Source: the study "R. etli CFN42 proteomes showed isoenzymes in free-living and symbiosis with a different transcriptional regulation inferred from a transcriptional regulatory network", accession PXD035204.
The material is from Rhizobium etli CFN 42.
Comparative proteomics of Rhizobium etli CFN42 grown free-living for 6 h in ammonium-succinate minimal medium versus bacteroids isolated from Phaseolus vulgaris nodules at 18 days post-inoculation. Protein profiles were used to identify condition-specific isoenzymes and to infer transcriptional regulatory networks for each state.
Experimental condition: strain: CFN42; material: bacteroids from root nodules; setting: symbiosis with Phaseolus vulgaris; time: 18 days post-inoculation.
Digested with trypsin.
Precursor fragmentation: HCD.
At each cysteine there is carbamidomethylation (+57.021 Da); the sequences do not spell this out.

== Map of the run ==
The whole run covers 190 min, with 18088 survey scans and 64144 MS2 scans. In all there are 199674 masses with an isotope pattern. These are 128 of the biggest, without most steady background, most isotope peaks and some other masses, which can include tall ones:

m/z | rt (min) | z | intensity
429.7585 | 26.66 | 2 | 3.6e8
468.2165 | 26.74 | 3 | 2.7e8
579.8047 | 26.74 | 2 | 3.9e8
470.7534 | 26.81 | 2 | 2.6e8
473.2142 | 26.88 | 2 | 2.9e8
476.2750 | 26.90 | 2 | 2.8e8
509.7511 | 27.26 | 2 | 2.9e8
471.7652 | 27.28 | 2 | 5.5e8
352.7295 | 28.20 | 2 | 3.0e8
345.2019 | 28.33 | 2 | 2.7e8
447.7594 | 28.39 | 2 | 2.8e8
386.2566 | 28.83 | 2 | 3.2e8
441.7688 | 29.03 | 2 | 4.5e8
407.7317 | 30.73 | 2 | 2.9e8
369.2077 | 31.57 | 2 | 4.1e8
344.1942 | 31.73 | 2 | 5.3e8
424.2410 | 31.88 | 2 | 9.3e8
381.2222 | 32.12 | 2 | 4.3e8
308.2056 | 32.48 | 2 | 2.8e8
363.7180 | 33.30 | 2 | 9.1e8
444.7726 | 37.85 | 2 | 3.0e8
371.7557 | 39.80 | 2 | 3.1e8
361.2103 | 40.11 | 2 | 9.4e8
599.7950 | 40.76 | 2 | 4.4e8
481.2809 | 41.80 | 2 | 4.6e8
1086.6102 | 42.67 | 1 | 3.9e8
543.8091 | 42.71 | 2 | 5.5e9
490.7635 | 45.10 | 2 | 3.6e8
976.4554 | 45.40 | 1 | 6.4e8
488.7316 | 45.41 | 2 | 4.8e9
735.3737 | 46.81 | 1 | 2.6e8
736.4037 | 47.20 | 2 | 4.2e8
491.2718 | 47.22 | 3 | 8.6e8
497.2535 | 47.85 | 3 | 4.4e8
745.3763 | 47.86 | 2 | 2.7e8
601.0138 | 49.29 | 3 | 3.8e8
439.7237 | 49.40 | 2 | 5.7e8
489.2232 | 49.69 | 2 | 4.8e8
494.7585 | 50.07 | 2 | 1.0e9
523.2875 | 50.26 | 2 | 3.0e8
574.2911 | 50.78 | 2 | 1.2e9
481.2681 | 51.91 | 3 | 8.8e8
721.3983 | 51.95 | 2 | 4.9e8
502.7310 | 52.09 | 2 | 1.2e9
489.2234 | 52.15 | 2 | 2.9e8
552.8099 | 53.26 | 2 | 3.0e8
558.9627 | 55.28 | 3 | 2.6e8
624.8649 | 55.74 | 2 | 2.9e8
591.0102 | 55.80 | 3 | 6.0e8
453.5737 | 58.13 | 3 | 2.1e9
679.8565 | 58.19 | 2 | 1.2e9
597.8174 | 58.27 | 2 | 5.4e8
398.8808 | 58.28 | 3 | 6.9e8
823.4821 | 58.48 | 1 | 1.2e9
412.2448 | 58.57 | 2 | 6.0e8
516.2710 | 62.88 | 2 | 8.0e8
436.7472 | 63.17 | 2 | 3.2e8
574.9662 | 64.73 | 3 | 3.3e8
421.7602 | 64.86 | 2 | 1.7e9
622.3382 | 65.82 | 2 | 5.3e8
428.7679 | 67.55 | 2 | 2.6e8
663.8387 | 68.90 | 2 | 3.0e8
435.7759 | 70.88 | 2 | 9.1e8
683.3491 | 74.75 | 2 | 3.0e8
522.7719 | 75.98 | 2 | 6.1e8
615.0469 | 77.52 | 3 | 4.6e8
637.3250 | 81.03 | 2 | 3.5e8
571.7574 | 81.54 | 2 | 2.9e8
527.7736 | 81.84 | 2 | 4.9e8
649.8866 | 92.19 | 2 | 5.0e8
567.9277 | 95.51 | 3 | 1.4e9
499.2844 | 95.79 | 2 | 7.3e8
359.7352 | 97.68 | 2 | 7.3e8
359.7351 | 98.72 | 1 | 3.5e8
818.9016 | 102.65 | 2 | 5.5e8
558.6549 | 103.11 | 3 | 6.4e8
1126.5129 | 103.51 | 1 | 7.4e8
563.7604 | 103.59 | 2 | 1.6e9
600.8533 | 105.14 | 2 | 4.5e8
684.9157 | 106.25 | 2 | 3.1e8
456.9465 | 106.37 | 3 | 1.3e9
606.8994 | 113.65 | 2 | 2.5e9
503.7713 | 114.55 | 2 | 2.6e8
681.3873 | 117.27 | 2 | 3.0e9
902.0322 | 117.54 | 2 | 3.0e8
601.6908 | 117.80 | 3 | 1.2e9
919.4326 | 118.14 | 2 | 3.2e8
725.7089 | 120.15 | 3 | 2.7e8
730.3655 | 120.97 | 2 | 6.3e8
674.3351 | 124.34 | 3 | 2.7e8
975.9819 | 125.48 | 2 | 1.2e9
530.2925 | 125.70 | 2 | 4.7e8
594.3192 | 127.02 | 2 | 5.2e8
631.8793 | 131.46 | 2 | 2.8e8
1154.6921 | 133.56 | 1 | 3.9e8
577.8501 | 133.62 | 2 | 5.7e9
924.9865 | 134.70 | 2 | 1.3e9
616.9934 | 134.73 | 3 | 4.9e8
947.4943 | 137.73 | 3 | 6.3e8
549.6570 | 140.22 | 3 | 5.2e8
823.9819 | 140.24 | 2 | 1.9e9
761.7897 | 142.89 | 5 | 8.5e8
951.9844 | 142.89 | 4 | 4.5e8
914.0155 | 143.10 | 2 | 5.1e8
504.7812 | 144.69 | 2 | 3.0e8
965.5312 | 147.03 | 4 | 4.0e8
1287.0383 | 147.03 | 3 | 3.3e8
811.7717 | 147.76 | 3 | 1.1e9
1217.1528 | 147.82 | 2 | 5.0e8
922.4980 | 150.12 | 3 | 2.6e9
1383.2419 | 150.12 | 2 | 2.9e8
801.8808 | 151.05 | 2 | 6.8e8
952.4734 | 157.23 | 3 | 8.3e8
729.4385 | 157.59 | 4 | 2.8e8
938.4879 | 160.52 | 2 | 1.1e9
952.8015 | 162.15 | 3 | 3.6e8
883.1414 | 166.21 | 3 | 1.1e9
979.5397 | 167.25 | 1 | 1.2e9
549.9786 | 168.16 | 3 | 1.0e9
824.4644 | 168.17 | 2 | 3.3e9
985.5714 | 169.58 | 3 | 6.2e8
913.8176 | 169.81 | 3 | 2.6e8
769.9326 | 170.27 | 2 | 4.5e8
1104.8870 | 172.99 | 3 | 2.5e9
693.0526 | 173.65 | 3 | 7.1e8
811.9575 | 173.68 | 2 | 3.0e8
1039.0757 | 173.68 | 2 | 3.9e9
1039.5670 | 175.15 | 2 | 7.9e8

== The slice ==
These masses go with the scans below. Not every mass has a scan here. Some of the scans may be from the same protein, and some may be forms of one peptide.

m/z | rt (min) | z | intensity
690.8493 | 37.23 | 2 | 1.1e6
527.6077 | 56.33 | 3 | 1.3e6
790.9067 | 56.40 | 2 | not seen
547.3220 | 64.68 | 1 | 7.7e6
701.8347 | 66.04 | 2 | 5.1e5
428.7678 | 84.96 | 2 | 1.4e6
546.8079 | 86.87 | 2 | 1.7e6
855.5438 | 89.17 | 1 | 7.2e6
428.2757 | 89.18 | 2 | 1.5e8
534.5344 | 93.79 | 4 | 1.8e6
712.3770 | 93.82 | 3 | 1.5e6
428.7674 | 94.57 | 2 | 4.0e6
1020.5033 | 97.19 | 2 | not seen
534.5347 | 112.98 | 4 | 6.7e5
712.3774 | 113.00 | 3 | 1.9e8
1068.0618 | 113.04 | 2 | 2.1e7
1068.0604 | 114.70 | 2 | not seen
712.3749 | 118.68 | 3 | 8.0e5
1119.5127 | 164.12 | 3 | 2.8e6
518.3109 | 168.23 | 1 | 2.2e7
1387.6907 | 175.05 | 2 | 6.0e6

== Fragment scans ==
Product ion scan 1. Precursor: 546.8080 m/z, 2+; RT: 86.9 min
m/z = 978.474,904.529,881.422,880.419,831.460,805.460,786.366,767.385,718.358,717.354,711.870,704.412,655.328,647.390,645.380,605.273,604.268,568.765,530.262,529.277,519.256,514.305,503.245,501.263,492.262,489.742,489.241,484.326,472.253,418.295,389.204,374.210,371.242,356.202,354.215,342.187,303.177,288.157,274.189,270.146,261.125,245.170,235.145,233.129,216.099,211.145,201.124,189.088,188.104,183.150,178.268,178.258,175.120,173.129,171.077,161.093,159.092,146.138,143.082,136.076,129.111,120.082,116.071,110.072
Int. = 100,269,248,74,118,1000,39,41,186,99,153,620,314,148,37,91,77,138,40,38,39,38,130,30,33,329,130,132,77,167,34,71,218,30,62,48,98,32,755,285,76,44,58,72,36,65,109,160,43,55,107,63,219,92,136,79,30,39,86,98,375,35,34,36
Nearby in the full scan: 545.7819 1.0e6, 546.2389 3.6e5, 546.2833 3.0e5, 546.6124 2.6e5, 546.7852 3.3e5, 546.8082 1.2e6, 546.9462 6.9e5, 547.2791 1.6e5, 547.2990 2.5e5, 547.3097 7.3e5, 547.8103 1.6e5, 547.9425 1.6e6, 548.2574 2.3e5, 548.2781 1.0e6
Matched peaks: 175.120 = y1 +R | 274.189 = y2 +V | 371.242 = y3 +P | 484.326 = y4 +I | 647.390 = y5 +Y | 704.412 = y6 +G | 805.460 = y7 +T | 904.529 = y8 +V | 189.088 = b2 +ST | 288.157 = b3 +V | 389.204 = b4 +T | 354.215 = y3-NH3 | 171.077 = b2-H2O | 270.146 = b3-H2O | 161.093 = a2 | 173.129 = TV-CO internal | 183.150 = IP-CO internal | 201.124 = TV internal | 211.145 = IP internal | 374.210 = YIP internal | 136.076 = imm(Y)
First choice: STVTGYIPVR, probability 0.99

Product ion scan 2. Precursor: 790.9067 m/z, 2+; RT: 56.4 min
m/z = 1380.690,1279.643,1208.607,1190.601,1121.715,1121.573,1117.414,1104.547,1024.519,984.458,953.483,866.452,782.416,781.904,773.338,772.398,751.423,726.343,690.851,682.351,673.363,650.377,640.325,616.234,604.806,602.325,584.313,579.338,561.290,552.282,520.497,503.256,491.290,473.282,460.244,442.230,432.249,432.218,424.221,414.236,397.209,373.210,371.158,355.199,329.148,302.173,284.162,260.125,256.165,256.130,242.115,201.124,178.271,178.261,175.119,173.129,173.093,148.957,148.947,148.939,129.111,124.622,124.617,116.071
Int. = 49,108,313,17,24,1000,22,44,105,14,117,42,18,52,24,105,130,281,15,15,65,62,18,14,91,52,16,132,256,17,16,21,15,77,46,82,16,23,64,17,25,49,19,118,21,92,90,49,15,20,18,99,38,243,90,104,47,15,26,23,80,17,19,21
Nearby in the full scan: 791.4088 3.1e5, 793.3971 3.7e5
Matched peaks: 175.119 = y1 +R | 579.338 = y5 | 650.377 = y6 +A | 751.423 = y7 +T | 866.452 = y8 +D | 953.483 = y9 +S | 1024.519 = y10 +A | 1121.573 = y11 +P | 561.290 = y11^2 | 1208.607 = y12 +S | 604.806 = y12^2 | 1279.643 = y13 +A | 640.325 = y13^2 | 1380.690 = y14 +T | 690.851 = y14^2 | 201.124 = b2 +SL | 302.173 = b3 +T | 373.210 = b4 +A | 460.244 = b5 +S | 1104.547 = y11-NH3 | 552.282 = y11-H2O^2 | 1190.601 = y12-H2O | 284.162 = b3-H2O | 355.199 = b4-H2O | 442.230 = b5-H2O | 984.458 = b11-H2O | 173.129 = a2 | 432.249 = a5 | 781.904 = precursor-H2O^2 | 173.093 = TA internal | 242.115 = TAS-H2O internal | 256.130 = ASP internal | 260.125 = TAS internal | 371.158 = PASD internal
First choice: SLTASPASDTAPHGIR, probability 0.99

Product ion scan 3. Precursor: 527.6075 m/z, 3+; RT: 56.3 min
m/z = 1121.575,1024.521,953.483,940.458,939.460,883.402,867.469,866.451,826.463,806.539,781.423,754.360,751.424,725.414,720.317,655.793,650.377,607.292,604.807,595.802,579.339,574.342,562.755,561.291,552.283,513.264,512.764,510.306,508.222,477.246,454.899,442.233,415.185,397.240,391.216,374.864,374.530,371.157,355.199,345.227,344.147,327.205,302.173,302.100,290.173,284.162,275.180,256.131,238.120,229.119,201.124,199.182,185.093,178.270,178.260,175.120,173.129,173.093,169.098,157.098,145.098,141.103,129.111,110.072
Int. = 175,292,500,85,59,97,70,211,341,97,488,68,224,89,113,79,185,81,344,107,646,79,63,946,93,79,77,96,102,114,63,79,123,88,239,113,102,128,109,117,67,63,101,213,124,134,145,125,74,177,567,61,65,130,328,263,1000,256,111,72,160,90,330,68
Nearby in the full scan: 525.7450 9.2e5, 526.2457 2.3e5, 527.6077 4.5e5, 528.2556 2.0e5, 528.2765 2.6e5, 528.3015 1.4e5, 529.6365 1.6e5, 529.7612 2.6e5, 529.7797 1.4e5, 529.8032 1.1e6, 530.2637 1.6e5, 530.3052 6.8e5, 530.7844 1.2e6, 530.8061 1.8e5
The same neutral mass as scan 2, at another charge and at about the same time. The peaks in common include scan 2's y6, y7, y8, y9, y10, y11, y11^2 and y12^2.
Matched peaks: 175.120 = y1 +R | 345.227 = y3 +GI | 579.339 = y5 +PH | 290.173 = y5^2 | 650.377 = y6 +A | 751.424 = y7 +T | 866.451 = y8 +D | 953.483 = y9 +S | 477.246 = y9^2 | 1024.521 = y10 +A | 512.764 = y10^2 | 1121.575 = y11 +P | 561.291 = y11^2 | 604.807 = y12^2 +S | 201.124 = b2 +SL | 302.173 = b3 +T | 552.283 = y11-H2O^2 | 595.802 = y12-H2O^2 | 284.162 = b3-H2O | 355.199 = b4-H2O | 442.233 = b5-H2O | 173.129 = a2 | 141.103 = PA-CO internal | 145.098 = TA-CO internal | 157.098 = SP-CO internal | 169.098 = PA internal | 173.093 = TA internal | 185.093 = SP internal | 238.120 = ASP-H2O internal | 256.131 = ASP internal | 371.157 = PASD internal | 110.072 = imm(H) | 513.264 = y10^2 isotope
First choice: SLTASPASDTAPHGIR, probability 0.99

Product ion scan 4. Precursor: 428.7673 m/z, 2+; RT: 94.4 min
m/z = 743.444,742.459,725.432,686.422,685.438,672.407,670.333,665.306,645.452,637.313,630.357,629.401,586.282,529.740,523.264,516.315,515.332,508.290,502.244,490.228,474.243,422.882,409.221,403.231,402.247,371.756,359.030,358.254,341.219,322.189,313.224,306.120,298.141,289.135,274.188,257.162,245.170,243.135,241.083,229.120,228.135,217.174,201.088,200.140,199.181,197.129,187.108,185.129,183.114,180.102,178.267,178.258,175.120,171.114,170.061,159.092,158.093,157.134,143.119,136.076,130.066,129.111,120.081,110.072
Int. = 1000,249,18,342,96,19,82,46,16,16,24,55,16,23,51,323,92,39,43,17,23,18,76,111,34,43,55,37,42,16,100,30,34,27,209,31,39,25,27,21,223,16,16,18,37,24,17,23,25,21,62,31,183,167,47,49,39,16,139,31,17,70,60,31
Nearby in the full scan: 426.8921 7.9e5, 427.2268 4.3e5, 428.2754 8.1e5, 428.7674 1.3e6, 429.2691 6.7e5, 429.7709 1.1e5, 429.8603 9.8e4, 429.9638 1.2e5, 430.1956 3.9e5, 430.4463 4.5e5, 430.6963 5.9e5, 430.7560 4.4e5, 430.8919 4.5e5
Matched peaks: 175.120 = y1 +R | 274.188 = y2 +V | 403.231 = y3 +Q[Deamidated] | 516.315 = y4 +L | 629.401 = y5 +L | 686.422 = y6 +G | 743.444 = y7 +G | 171.114 = b2 +LG | 228.135 = b3 +G | 341.219 = b4 +L | 158.093 = y1-NH3 | 257.162 = y2-NH3 | 143.119 = a2 | 200.140 = a3 | 313.224 = a4 | 229.120 = Q[Deamidated]V internal | 243.135 = LQ[Deamidated] internal
First choice: LGGLLQ[Deamidated]VR, probability 0.99

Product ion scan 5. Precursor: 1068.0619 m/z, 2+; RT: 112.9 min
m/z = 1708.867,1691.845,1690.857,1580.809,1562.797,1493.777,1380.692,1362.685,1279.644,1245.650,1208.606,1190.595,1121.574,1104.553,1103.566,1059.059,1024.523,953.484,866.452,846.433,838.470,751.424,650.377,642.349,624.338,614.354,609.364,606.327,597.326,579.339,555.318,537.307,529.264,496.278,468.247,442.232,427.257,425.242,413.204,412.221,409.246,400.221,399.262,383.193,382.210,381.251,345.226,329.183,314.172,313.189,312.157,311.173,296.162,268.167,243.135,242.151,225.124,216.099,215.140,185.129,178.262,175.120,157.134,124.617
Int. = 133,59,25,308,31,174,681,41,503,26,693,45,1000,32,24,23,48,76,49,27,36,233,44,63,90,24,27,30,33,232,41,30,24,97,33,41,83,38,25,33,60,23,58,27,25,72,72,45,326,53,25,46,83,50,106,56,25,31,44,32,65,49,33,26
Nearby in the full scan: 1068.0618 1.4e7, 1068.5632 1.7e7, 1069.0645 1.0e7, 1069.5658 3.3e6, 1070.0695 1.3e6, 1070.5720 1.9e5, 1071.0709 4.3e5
Relative to scan 3, this peptide measures about 554.31 Da heavier. Shared peaks include that scan's y3, y5, y6, y7, y8, y9, y10 and y11.
Matched peaks: 175.120 = y1 +R | 345.226 = y3 +GI | 579.339 = y5 +PH | 650.377 = y6 +A | 751.424 = y7 +T | 866.452 = y8 +D | 953.484 = y9 +S | 1024.523 = y10 +A | 1121.574 = y11 +P | 1208.606 = y12 +S | 1279.644 = y13 +A | 1380.692 = y14 +T | 1493.777 = y15 +L | 1580.809 = y16 +S | 1708.867 = y17 +Q | 243.135 = b2 +EL | 314.172 = b3 +A | 427.257 = b4 +I | 555.318 = b5 +Q | 642.349 = b6 +S | 1103.566 = y11-H2O | 1104.553 = y11-NH3 | 1190.595 = y12-H2O | 1362.685 = y14-H2O | 1562.797 = y16-H2O | 1690.857 = y17-H2O | 1691.845 = y17-NH3 | 846.433 = y17-NH3^2 | 225.124 = b2-H2O | 296.162 = b3-H2O | 409.246 = b4-H2O | 537.307 = b5-H2O | 624.338 = b6-H2O | 838.470 = b8-H2O | 215.140 = a2 | 399.262 = a4 | 614.354 = a6 | 1059.059 = precursor-H2O^2 | 157.134 = LA-CO internal | 185.129 = LA internal | 216.099 = QS internal | 242.151 = IQ internal | 311.173 = IQS-H2O internal | 313.189 = AIQ internal | 329.183 = IQS internal | 400.221 = AIQS internal
First choice: ELAIQSLTASPASDTAPHGIR, probability 0.99

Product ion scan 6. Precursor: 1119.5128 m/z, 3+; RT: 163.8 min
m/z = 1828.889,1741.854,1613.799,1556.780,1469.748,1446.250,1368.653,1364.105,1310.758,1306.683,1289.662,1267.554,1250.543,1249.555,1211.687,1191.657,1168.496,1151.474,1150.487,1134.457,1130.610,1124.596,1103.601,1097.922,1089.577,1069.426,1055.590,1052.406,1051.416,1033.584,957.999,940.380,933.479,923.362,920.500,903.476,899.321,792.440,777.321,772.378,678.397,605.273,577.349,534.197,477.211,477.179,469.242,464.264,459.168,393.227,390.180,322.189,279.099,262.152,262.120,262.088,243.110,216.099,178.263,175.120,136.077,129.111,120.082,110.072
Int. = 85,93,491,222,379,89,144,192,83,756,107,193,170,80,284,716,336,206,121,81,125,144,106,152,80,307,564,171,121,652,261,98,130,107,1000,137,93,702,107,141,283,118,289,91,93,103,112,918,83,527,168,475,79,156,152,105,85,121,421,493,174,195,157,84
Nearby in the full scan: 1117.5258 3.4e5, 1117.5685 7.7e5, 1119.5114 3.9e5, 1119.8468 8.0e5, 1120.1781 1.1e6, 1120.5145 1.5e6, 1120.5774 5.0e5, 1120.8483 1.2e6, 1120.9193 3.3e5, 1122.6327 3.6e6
Matched peaks: 175.120 = y1 +R | 322.189 = y2 +F | 393.227 = y3 +A | 464.264 = y4 +A | 577.349 = y5 +I | 678.397 = y6 +T | 792.440 = y7 +N | 920.500 = y8 +Q | 1033.584 = y9 +L | 1191.657 = y11 +AS | 1306.683 = y12 +D | 1469.748 = y13 +Y | 1556.780 = y14 +S | 1613.799 = y15 +G | 1741.854 = y16 +Q | 1828.889 = y17 +S | 262.120 = b2 +FN | 390.180 = b3 +Q | 477.211 = b4 +S | 605.273 = b5 +Q | 777.321 = b7 +GD | 940.380 = b8 +Y | 1069.426 = b9 +E | 1168.496 = b10 +V | 903.476 = y8-NH3 | 1289.662 = y12-NH3 | 923.362 = b8-NH3 | 1051.416 = b9-H2O | 1052.406 = b9-NH3 | 1150.487 = b10-H2O | 1151.474 = b10-NH3 | 1249.555 = b11-H2O | 1250.543 = b11-NH3 | 216.099 = QS internal | 243.110 = NQ internal | 262.088 = CT internal | 279.099 = DY internal | 477.179 = CTSQ internal | 120.082 = imm(F) | 136.077 = imm(Y)
First choice: FNQSQGDYEVVCTSQGSYDASLQNTIAAFR, probability 0.99

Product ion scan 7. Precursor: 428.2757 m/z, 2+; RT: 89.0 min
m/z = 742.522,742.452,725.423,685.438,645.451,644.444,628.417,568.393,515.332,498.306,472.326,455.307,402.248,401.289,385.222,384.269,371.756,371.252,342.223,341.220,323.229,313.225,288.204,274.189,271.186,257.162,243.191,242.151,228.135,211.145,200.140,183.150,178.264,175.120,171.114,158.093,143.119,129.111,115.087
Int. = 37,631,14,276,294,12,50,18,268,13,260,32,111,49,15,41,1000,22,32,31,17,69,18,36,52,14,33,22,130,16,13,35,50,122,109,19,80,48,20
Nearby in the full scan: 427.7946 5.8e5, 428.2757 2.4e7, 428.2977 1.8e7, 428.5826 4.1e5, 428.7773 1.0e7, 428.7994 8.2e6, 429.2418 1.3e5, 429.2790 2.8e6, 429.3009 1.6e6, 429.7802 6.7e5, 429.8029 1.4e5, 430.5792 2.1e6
Against scan 4, the neutral mass is about 0.98 Da lighter. Recurring here: that scan's b2, b3, b4, y1 and y2. Shifted by that mass: that scan's y3 to 402.248, y4 to 515.332, y5 to 628.417, y6 to 685.438.
Matched peaks: 175.120 = y1 +R | 274.189 = y2 +V | 402.248 = y3 +Q | 515.332 = y4 +L | 628.417 = y5 +L | 685.438 = y6 +G | 171.114 = b2 +LG | 228.135 = b3 +G | 341.220 = b4 +L | 158.093 = y1-NH3 | 257.162 = y2-NH3 | 385.222 = y3-NH3 | 498.306 = y4-NH3 | 143.119 = a2 | 200.140 = a3 | 313.225 = a4 | 242.151 = LQ internal
First choice: LGGLLQVR, probability 0.99

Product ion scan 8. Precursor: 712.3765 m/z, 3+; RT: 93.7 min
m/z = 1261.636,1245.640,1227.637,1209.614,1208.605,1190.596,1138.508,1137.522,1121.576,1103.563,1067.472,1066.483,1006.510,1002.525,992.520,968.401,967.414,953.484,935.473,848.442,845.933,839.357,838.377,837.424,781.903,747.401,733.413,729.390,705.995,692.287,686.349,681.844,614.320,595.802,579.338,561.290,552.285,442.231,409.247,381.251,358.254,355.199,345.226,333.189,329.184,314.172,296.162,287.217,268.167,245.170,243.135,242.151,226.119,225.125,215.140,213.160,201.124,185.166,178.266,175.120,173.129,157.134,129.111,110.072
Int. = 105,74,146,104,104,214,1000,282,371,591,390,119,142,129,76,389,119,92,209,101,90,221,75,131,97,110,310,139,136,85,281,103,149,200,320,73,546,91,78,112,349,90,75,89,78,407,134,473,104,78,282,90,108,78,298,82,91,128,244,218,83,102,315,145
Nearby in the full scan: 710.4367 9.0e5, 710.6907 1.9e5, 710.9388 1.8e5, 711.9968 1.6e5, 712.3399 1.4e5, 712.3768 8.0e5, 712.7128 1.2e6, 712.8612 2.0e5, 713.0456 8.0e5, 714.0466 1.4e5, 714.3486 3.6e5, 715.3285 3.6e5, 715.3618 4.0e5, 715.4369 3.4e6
Same neutral mass as scan 5, at another charge, but 19 min earlier. The peaks in common include that scan's b2, b3, y1, y3, y5, y9, y11 and y12.
Matched peaks: 175.120 = y1 +R | 345.226 = y3 +GI | 579.338 = y5 +PH | 953.484 = y9 | 1121.576 = y11 +PA | 561.290 = y11^2 | 1208.605 = y12 +S | 243.135 = b2 +EL | 314.172 = b3 +A | 733.413 = y7-H2O | 848.442 = y8-H2O | 935.473 = y9-H2O | 1006.510 = y10-H2O | 1103.563 = y11-H2O | 552.285 = y11-H2O^2 | 1190.596 = y12-H2O | 595.802 = y12-H2O^2 | 1261.636 = y13-H2O | 681.844 = y14-H2O^2 | 781.903 = y16-H2O^2 | 845.933 = y17-H2O^2 | 225.125 = b2-H2O | 296.162 = b3-H2O | 409.247 = b4-H2O | 215.140 = a2 | 173.129 = SL-CO internal | 201.124 = SL internal | 242.151 = IQ internal | 329.184 = IQS internal | 110.072 = imm(H) | 1209.614 = y12 isotope
First choice: ELAIQSLTASPASDTAPHGIR, probability 0.90

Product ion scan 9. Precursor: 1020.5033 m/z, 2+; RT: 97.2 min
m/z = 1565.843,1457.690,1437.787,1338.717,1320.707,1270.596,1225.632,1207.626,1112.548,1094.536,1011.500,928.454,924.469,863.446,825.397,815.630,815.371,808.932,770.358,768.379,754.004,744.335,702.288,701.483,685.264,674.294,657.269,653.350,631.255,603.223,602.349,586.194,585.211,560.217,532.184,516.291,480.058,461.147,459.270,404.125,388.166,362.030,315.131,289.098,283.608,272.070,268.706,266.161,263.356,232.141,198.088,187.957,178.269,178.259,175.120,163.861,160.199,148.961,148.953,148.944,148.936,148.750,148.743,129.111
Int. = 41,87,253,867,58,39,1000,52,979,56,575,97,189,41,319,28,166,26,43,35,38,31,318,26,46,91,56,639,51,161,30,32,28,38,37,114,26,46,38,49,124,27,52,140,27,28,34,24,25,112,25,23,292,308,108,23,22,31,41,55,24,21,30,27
Matched peaks: 175.120 = y1 +R | 232.141 = y2 +G | 459.270 = y4 +NI | 516.291 = y5 +G | 653.350 = y6 +H | 768.379 = y7 +D | 825.397 = y8 +G | 924.469 = y9 +V | 1011.500 = y10 +S | 1112.548 = y11 +T | 1225.632 = y12 +L | 1338.717 = y13 +I | 1437.787 = y14 +V | 1565.843 = y15 +Q | 863.446 = y16^2 +C | 315.131 = b4 | 603.223 = b6 +CQ | 702.288 = b7 +V | 815.371 = b8 +I | 928.454 = b9 +L | 1094.536 = y11-H2O | 1207.626 = y12-H2O | 1320.707 = y13-H2O | 585.211 = b6-H2O | 586.194 = b6-NH3 | 685.264 = b7-NH3 | 674.294 = a7 | 289.098 = CQ internal | 388.166 = CQV internal | 404.125 = DCQ internal | 461.147 = GDCQ internal
First choice: AAGDCQVILTSVGDHGNIGR, probability 0.99

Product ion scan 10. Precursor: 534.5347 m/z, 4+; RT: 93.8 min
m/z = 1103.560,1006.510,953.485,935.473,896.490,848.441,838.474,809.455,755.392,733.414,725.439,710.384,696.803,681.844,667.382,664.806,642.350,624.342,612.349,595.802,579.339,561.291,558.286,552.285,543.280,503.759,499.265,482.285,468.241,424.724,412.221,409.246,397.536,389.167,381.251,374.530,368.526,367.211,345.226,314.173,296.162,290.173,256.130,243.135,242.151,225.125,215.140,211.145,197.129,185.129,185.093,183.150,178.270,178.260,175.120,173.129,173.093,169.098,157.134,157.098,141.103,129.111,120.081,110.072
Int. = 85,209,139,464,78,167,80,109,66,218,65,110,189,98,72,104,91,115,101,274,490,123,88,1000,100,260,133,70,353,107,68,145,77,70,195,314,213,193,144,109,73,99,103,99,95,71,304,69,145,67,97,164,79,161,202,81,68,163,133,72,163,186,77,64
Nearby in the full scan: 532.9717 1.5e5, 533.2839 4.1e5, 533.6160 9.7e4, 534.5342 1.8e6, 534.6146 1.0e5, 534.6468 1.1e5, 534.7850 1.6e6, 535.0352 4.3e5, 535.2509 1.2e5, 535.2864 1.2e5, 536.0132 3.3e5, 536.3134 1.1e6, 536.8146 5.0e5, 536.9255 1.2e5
The same neutral mass as scan 5, at another charge, but 19 min earlier. Recurring here: scan 5's b2, b3, b6, y1, y3, y5 and y9.
Matched peaks: 175.120 = y1 +R | 345.226 = y3 +GI | 482.285 = y4 +H | 579.339 = y5 +P | 290.173 = y5^2 | 953.485 = y9 | 561.291 = y11^2 +PA | 374.530 = y11^3 | 243.135 = b2 +EL | 314.173 = b3 +A | 642.350 = b6 +IQS | 733.414 = y7-H2O | 367.211 = y7-H2O^2 | 848.441 = y8-H2O | 424.724 = y8-H2O^2 | 935.473 = y9-H2O | 468.241 = y9-H2O^2 | 1006.510 = y10-H2O | 503.759 = y10-H2O^2 | 1103.560 = y11-H2O | 552.285 = y11-H2O^2 | 595.802 = y12-H2O^2 | 681.844 = y14-H2O^2 | 225.125 = b2-H2O | 296.162 = b3-H2O | 409.246 = b4-H2O | 624.342 = b6-H2O | 838.474 = b8-H2O | 215.140 = a2 | 141.103 = PA-CO internal | 157.098 = SP-CO internal | 157.134 = LA-CO internal | 169.098 = PA internal | 173.093 = TA internal | 185.093 = SP internal | 185.129 = LA internal | 242.151 = IQ internal | 256.130 = ASP internal | 110.072 = imm(H)
First choice: ELAIQSLTASPASDTAPHGIR, probability 0.90

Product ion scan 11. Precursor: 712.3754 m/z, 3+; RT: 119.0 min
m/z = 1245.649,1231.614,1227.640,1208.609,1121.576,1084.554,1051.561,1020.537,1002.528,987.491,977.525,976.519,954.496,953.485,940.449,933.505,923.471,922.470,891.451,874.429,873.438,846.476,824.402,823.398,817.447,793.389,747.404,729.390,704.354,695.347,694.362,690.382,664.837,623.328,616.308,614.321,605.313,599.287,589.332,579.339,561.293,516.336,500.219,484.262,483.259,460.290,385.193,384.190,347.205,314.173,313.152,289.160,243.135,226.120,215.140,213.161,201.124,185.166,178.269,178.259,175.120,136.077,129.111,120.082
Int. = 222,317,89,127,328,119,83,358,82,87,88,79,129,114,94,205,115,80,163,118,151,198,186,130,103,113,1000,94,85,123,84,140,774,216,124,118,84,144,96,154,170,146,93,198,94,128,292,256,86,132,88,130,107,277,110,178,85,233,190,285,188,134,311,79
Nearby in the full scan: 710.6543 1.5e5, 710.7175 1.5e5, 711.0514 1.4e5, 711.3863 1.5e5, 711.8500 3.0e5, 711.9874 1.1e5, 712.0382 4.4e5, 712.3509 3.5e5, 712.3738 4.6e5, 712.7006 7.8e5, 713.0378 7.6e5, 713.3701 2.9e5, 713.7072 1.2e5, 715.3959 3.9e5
The same precursor as scan 8, but 25 min later. The peaks in common include scan 8's b2, b3, y1, y5, y9, y11, y11^2 and y12.
Matched peaks: 175.120 = y1 +R | 579.339 = y5 | 953.485 = y9 | 1121.576 = y11 +PA | 561.293 = y11^2 | 1208.609 = y12 +S | 243.135 = b2 +EL | 314.173 = b3 +A | 215.140 = a2 | 954.496 = y9 isotope
First choice: ELAIQSLTASPASDTAPHGIR, probability 0.90
Probably mixed in: LVTVEEGYPQSSVGTEIATR, 3+, precursor 712.70. Ions: 213.161 = b2 | 347.205 = y3 | 460.290 = y4 | 589.332 = y5 | 690.382 = y6 | 747.404 = y7 | 846.476 = y8 | 891.451 = b8 | 933.505 = y9 | 1020.537 = y10 | 1245.649 = y12

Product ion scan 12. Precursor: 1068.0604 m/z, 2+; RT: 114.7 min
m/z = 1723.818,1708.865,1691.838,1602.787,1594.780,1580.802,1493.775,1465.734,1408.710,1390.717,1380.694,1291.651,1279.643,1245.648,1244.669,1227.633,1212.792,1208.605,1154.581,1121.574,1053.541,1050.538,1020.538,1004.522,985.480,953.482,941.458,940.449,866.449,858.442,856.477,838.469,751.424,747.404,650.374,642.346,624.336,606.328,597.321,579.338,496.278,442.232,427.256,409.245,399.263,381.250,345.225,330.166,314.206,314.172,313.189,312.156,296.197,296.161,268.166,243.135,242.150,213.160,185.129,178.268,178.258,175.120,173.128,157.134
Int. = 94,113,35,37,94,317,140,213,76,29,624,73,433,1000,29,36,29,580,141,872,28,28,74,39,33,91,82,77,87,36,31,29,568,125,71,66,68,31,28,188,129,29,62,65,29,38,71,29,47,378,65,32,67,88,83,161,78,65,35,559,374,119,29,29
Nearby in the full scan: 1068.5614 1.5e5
The same neutral mass as scan 8, at another charge, but 21 min later. The peaks in common include scan 8's b2, b3, y1, y3, y5, y9, y11 and y12.
Matched peaks: 175.120 = y1 +R | 345.225 = y3 +GI | 579.338 = y5 +PH | 650.374 = y6 +A | 751.424 = y7 +T | 866.449 = y8 +D | 953.482 = y9 +S | 1121.574 = y11 +PA | 1208.605 = y12 +S | 1279.643 = y13 +A | 1380.694 = y14 +T | 1493.775 = y15 +L | 1580.802 = y16 +S | 1708.865 = y17 +Q | 243.135 = b2 +EL | 314.172 = b3 +A | 427.256 = b4 +I | 642.346 = b6 +QS | 856.477 = b8 +LT | 1691.838 = y17-NH3 | 296.161 = b3-H2O | 409.245 = b4-H2O | 624.336 = b6-H2O | 838.469 = b8-H2O | 399.263 = a4 | 157.134 = LA-CO internal | 185.129 = LA internal | 242.150 = IQ internal | 313.189 = AIQ internal
First choice: ELAIQSLTASPASDTAPHGIR, probability 0.99

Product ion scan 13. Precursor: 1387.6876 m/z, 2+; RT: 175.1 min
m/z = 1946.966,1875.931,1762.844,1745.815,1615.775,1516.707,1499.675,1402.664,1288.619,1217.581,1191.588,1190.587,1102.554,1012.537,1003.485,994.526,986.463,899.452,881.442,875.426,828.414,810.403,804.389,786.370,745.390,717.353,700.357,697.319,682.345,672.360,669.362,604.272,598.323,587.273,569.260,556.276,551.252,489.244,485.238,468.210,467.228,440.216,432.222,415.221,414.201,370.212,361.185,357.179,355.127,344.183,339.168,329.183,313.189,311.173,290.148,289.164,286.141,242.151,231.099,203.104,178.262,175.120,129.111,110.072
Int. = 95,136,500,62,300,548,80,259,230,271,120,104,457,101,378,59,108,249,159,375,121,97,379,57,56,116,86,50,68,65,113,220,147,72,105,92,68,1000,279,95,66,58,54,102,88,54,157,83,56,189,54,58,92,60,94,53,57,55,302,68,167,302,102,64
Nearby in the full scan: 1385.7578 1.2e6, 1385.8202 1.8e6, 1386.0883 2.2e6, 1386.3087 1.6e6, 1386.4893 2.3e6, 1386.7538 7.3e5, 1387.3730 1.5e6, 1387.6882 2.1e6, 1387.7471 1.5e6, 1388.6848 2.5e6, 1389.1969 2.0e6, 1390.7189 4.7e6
Matched peaks: 175.120 = y1 +R | 290.148 = y2 +D | 361.185 = y3 +A | 432.222 = y4 +A | 489.244 = y5 +G | 604.272 = y6 +D | 717.353 = y7 +L | 804.389 = y8 +S | 875.426 = y9 +A | 1003.485 = y10 +Q | 1102.554 = y11 +V | 1217.581 = y12 +D | 1288.619 = y13 +A | 1402.664 = y14 +N | 1516.707 = y15 +N | 1615.775 = y16 +V | 1762.844 = y17 +F | 1875.931 = y18 +I | 1946.966 = y19 +A | 231.099 = b2 +TE | 344.183 = b3 +I | 415.221 = b4 +A | 587.273 = b6 +N[Deamidated]G | 700.357 = b7 +L | 828.414 = b8 +Q | 899.452 = b9 +A | 1012.537 = b10 +I | 986.463 = y10-NH3 | 1499.675 = y15-NH3 | 1745.815 = y17-NH3 | 569.260 = b6-H2O | 682.345 = b7-H2O | 810.403 = b8-H2O | 881.442 = b9-H2O | 994.526 = b10-H2O | 203.104 = a2 | 672.360 = a7 | 242.151 = LQ internal | 286.141 = N[Deamidated]GL internal | 313.189 = LQA internal | 357.179 = IAN[Deamidated]G internal | 370.212 = GLQA internal | 414.201 = N[Deamidated]GLQ internal
First choice: TEIAN[Deamidated]GLQAIFVNNADVQASLDGAADR, probability 0.98

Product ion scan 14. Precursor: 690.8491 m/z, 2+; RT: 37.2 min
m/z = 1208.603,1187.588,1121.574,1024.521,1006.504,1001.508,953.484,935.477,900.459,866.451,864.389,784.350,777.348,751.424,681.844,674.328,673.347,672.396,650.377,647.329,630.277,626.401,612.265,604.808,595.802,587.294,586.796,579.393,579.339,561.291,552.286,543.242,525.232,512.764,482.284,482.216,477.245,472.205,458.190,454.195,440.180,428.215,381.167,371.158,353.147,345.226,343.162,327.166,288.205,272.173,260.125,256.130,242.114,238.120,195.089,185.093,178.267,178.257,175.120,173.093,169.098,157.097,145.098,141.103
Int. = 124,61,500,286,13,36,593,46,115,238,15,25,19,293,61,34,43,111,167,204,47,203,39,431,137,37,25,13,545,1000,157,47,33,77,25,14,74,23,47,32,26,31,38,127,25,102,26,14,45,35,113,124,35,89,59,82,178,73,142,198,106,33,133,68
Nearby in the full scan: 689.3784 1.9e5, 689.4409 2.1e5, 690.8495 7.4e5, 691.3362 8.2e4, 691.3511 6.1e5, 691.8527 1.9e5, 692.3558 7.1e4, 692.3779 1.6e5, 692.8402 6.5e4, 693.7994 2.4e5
Compared with scan 2, this peptide measures about 200.12 Da lighter. Recurring here: that scan's y7, y8, y9, y10, y11, y11^2, y12 and y12^2. Moved by the same mass: that scan's b4 to 173.093 (b2 here), b5 to 260.125 (b3 here).
Matched peaks: 175.120 = y1 +R | 288.205 = y2 +I | 345.226 = y3 +G | 482.284 = y4 +H | 579.339 = y5 +P | 650.377 = y6 +A | 751.424 = y7 +T | 866.451 = y8 +D | 953.484 = y9 +S | 477.245 = y9^2 | 1024.521 = y10 +A | 512.764 = y10^2 | 1121.574 = y11 +P | 561.291 = y11^2 | 1208.603 = y12 +S | 604.808 = y12^2 | 173.093 = b2 +TA | 260.125 = b3 +S | 428.215 = b5 +PA | 630.277 = b7 +SD | 935.477 = y9-H2O | 1006.504 = y10-H2O | 552.286 = y11-H2O^2 | 595.802 = y12-H2O^2 | 242.114 = b3-H2O | 612.265 = b7-H2O | 784.350 = b9-H2O | 145.098 = a2 | 681.844 = precursor-H2O^2 | 141.103 = PA-CO internal | 157.097 = SP-CO internal | 169.098 = PA internal | 185.093 = SP internal | 195.089 = HG internal | 238.120 = ASP-H2O internal | 256.130 = ASP internal | 327.166 = ASPA internal | 343.162 = SPAS internal | 371.158 = PASD internal | 472.205 = PASDT internal | 543.242 = PASDTA internal
First choice: TASPASDTAPHGIR, probability 0.99

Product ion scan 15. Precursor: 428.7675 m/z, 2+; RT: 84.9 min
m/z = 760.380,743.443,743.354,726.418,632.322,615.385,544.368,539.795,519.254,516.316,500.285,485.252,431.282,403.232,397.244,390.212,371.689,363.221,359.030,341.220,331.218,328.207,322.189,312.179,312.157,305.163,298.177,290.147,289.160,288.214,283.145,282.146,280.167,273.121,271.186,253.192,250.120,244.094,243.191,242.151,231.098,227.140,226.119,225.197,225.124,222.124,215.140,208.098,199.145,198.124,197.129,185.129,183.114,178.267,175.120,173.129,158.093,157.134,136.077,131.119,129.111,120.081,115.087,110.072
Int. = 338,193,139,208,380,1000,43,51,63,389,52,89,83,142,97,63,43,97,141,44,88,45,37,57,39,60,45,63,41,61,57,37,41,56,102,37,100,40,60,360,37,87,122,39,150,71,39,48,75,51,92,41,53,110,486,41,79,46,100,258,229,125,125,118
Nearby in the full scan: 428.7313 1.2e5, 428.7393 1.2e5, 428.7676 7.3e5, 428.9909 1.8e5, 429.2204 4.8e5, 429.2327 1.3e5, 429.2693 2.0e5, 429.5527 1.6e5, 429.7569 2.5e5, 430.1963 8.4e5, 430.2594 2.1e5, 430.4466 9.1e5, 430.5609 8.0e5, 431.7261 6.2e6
Matched peaks: 175.120 = y1 +R | 290.147 = y2 +D | 403.232 = y3 +L | 516.316 = y4 +L | 615.385 = y5 +V | 743.443 = y6 +Q | 242.151 = b2 +LQ | 341.220 = b3 +V | 158.093 = y1-NH3 | 273.121 = y2-NH3 | 726.418 = y6-NH3 | 363.221 = y6-H2O^2 | 225.124 = b2-NH3
First choice: LQVLLDR, probability 0.90

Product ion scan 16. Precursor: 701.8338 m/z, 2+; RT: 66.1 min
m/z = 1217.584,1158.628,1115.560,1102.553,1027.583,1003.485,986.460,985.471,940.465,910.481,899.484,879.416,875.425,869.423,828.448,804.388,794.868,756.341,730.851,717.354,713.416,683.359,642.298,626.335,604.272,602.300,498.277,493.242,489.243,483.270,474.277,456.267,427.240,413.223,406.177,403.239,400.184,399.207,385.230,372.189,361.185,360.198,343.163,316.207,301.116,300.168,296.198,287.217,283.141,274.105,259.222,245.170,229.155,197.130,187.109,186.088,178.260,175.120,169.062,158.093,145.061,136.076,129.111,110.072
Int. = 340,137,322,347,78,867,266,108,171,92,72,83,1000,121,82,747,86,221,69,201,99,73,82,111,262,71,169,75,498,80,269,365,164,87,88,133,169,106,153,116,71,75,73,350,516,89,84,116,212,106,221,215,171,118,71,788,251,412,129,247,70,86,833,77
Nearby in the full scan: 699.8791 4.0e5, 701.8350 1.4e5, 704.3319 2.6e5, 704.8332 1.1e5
Against scan 13, this peptide measures about 1371.71 Da lighter. The peaks in common include scan 13's y5, y6, y7, y8, y9, y10, y11 and y12.
Matched peaks: 175.120 = y1 +R | 361.185 = y3 +AD | 489.243 = y5 +GA | 604.272 = y6 +D | 717.354 = y7 +L | 804.388 = y8 +S | 875.425 = y9 +A | 1003.485 = y10 +Q | 1102.553 = y11 +V | 1217.584 = y12 +D | 186.088 = b2 +NA | 301.116 = b3 +D | 400.184 = b4 +V | 985.471 = y10-H2O | 986.460 = y10-NH3 | 493.242 = y10-H2O^2 | 169.062 = b2-NH3 | 158.093 = a2 | 372.189 = a4 | 343.163 = DVQ internal
First choice: NADVQASLDGAADR, probability 0.99

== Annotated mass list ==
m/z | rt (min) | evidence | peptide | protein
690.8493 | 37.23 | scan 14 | TASPASDTAPHGIR | ugpBch2
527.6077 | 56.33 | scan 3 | SLTASPASDTAPHGIR | ugpBch2
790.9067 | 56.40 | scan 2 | SLTASPASDTAPHGIR | ugpBch2
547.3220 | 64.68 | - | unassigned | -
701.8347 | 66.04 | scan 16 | NADVQASLDGAADR | ugpBch2
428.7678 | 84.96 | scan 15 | LQVLLDR | -
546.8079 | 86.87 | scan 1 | STVTGYIPVR | ugpBch2
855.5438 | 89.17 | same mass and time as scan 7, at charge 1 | LGGLLQVR | ugpBch2
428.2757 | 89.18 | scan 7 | LGGLLQVR | ugpBch2
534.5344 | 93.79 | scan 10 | ELAIQSLTASPASDTAPHGIR | ugpBch2
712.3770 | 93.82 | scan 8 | ELAIQSLTASPASDTAPHGIR | ugpBch2
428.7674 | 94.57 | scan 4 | LGGLLQ[Deamidated]VR | ugpBch2
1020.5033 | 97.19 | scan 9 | AAGDCQVILTSVGDHGNIGR | ugpBch2
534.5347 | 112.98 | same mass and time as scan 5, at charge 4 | ELAIQSLTASPASDTAPHGIR | ugpBch2
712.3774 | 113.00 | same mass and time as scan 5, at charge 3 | ELAIQSLTASPASDTAPHGIR | ugpBch2
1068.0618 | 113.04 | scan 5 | ELAIQSLTASPASDTAPHGIR | ugpBch2
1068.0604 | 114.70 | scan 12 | ELAIQSLTASPASDTAPHGIR | ugpBch2
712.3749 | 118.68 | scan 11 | ELAIQSLTASPASDTAPHGIR | ugpBch2
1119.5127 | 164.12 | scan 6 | FNQSQGDYEVVCTSQGSYDASLQNTIAAFR | ugpBch2
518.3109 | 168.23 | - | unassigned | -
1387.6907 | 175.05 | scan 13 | TEIAN[Deamidated]GLQAIFVNNADVQASLDGAADR | ugpBch2

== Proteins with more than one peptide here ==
- Scans 1, 2, 3, 4, 5, 6, 7, 8, 9, 10, 11, 12, 13, 14 and 16: 9 peptides of sn-glycerol-3-phosphate-binding periplasmic protein UgpB (ugpBch2, Q2K4V1). These scans cover residues 51-80, 266-285, 347-356 and 378-433 of its 451 residues.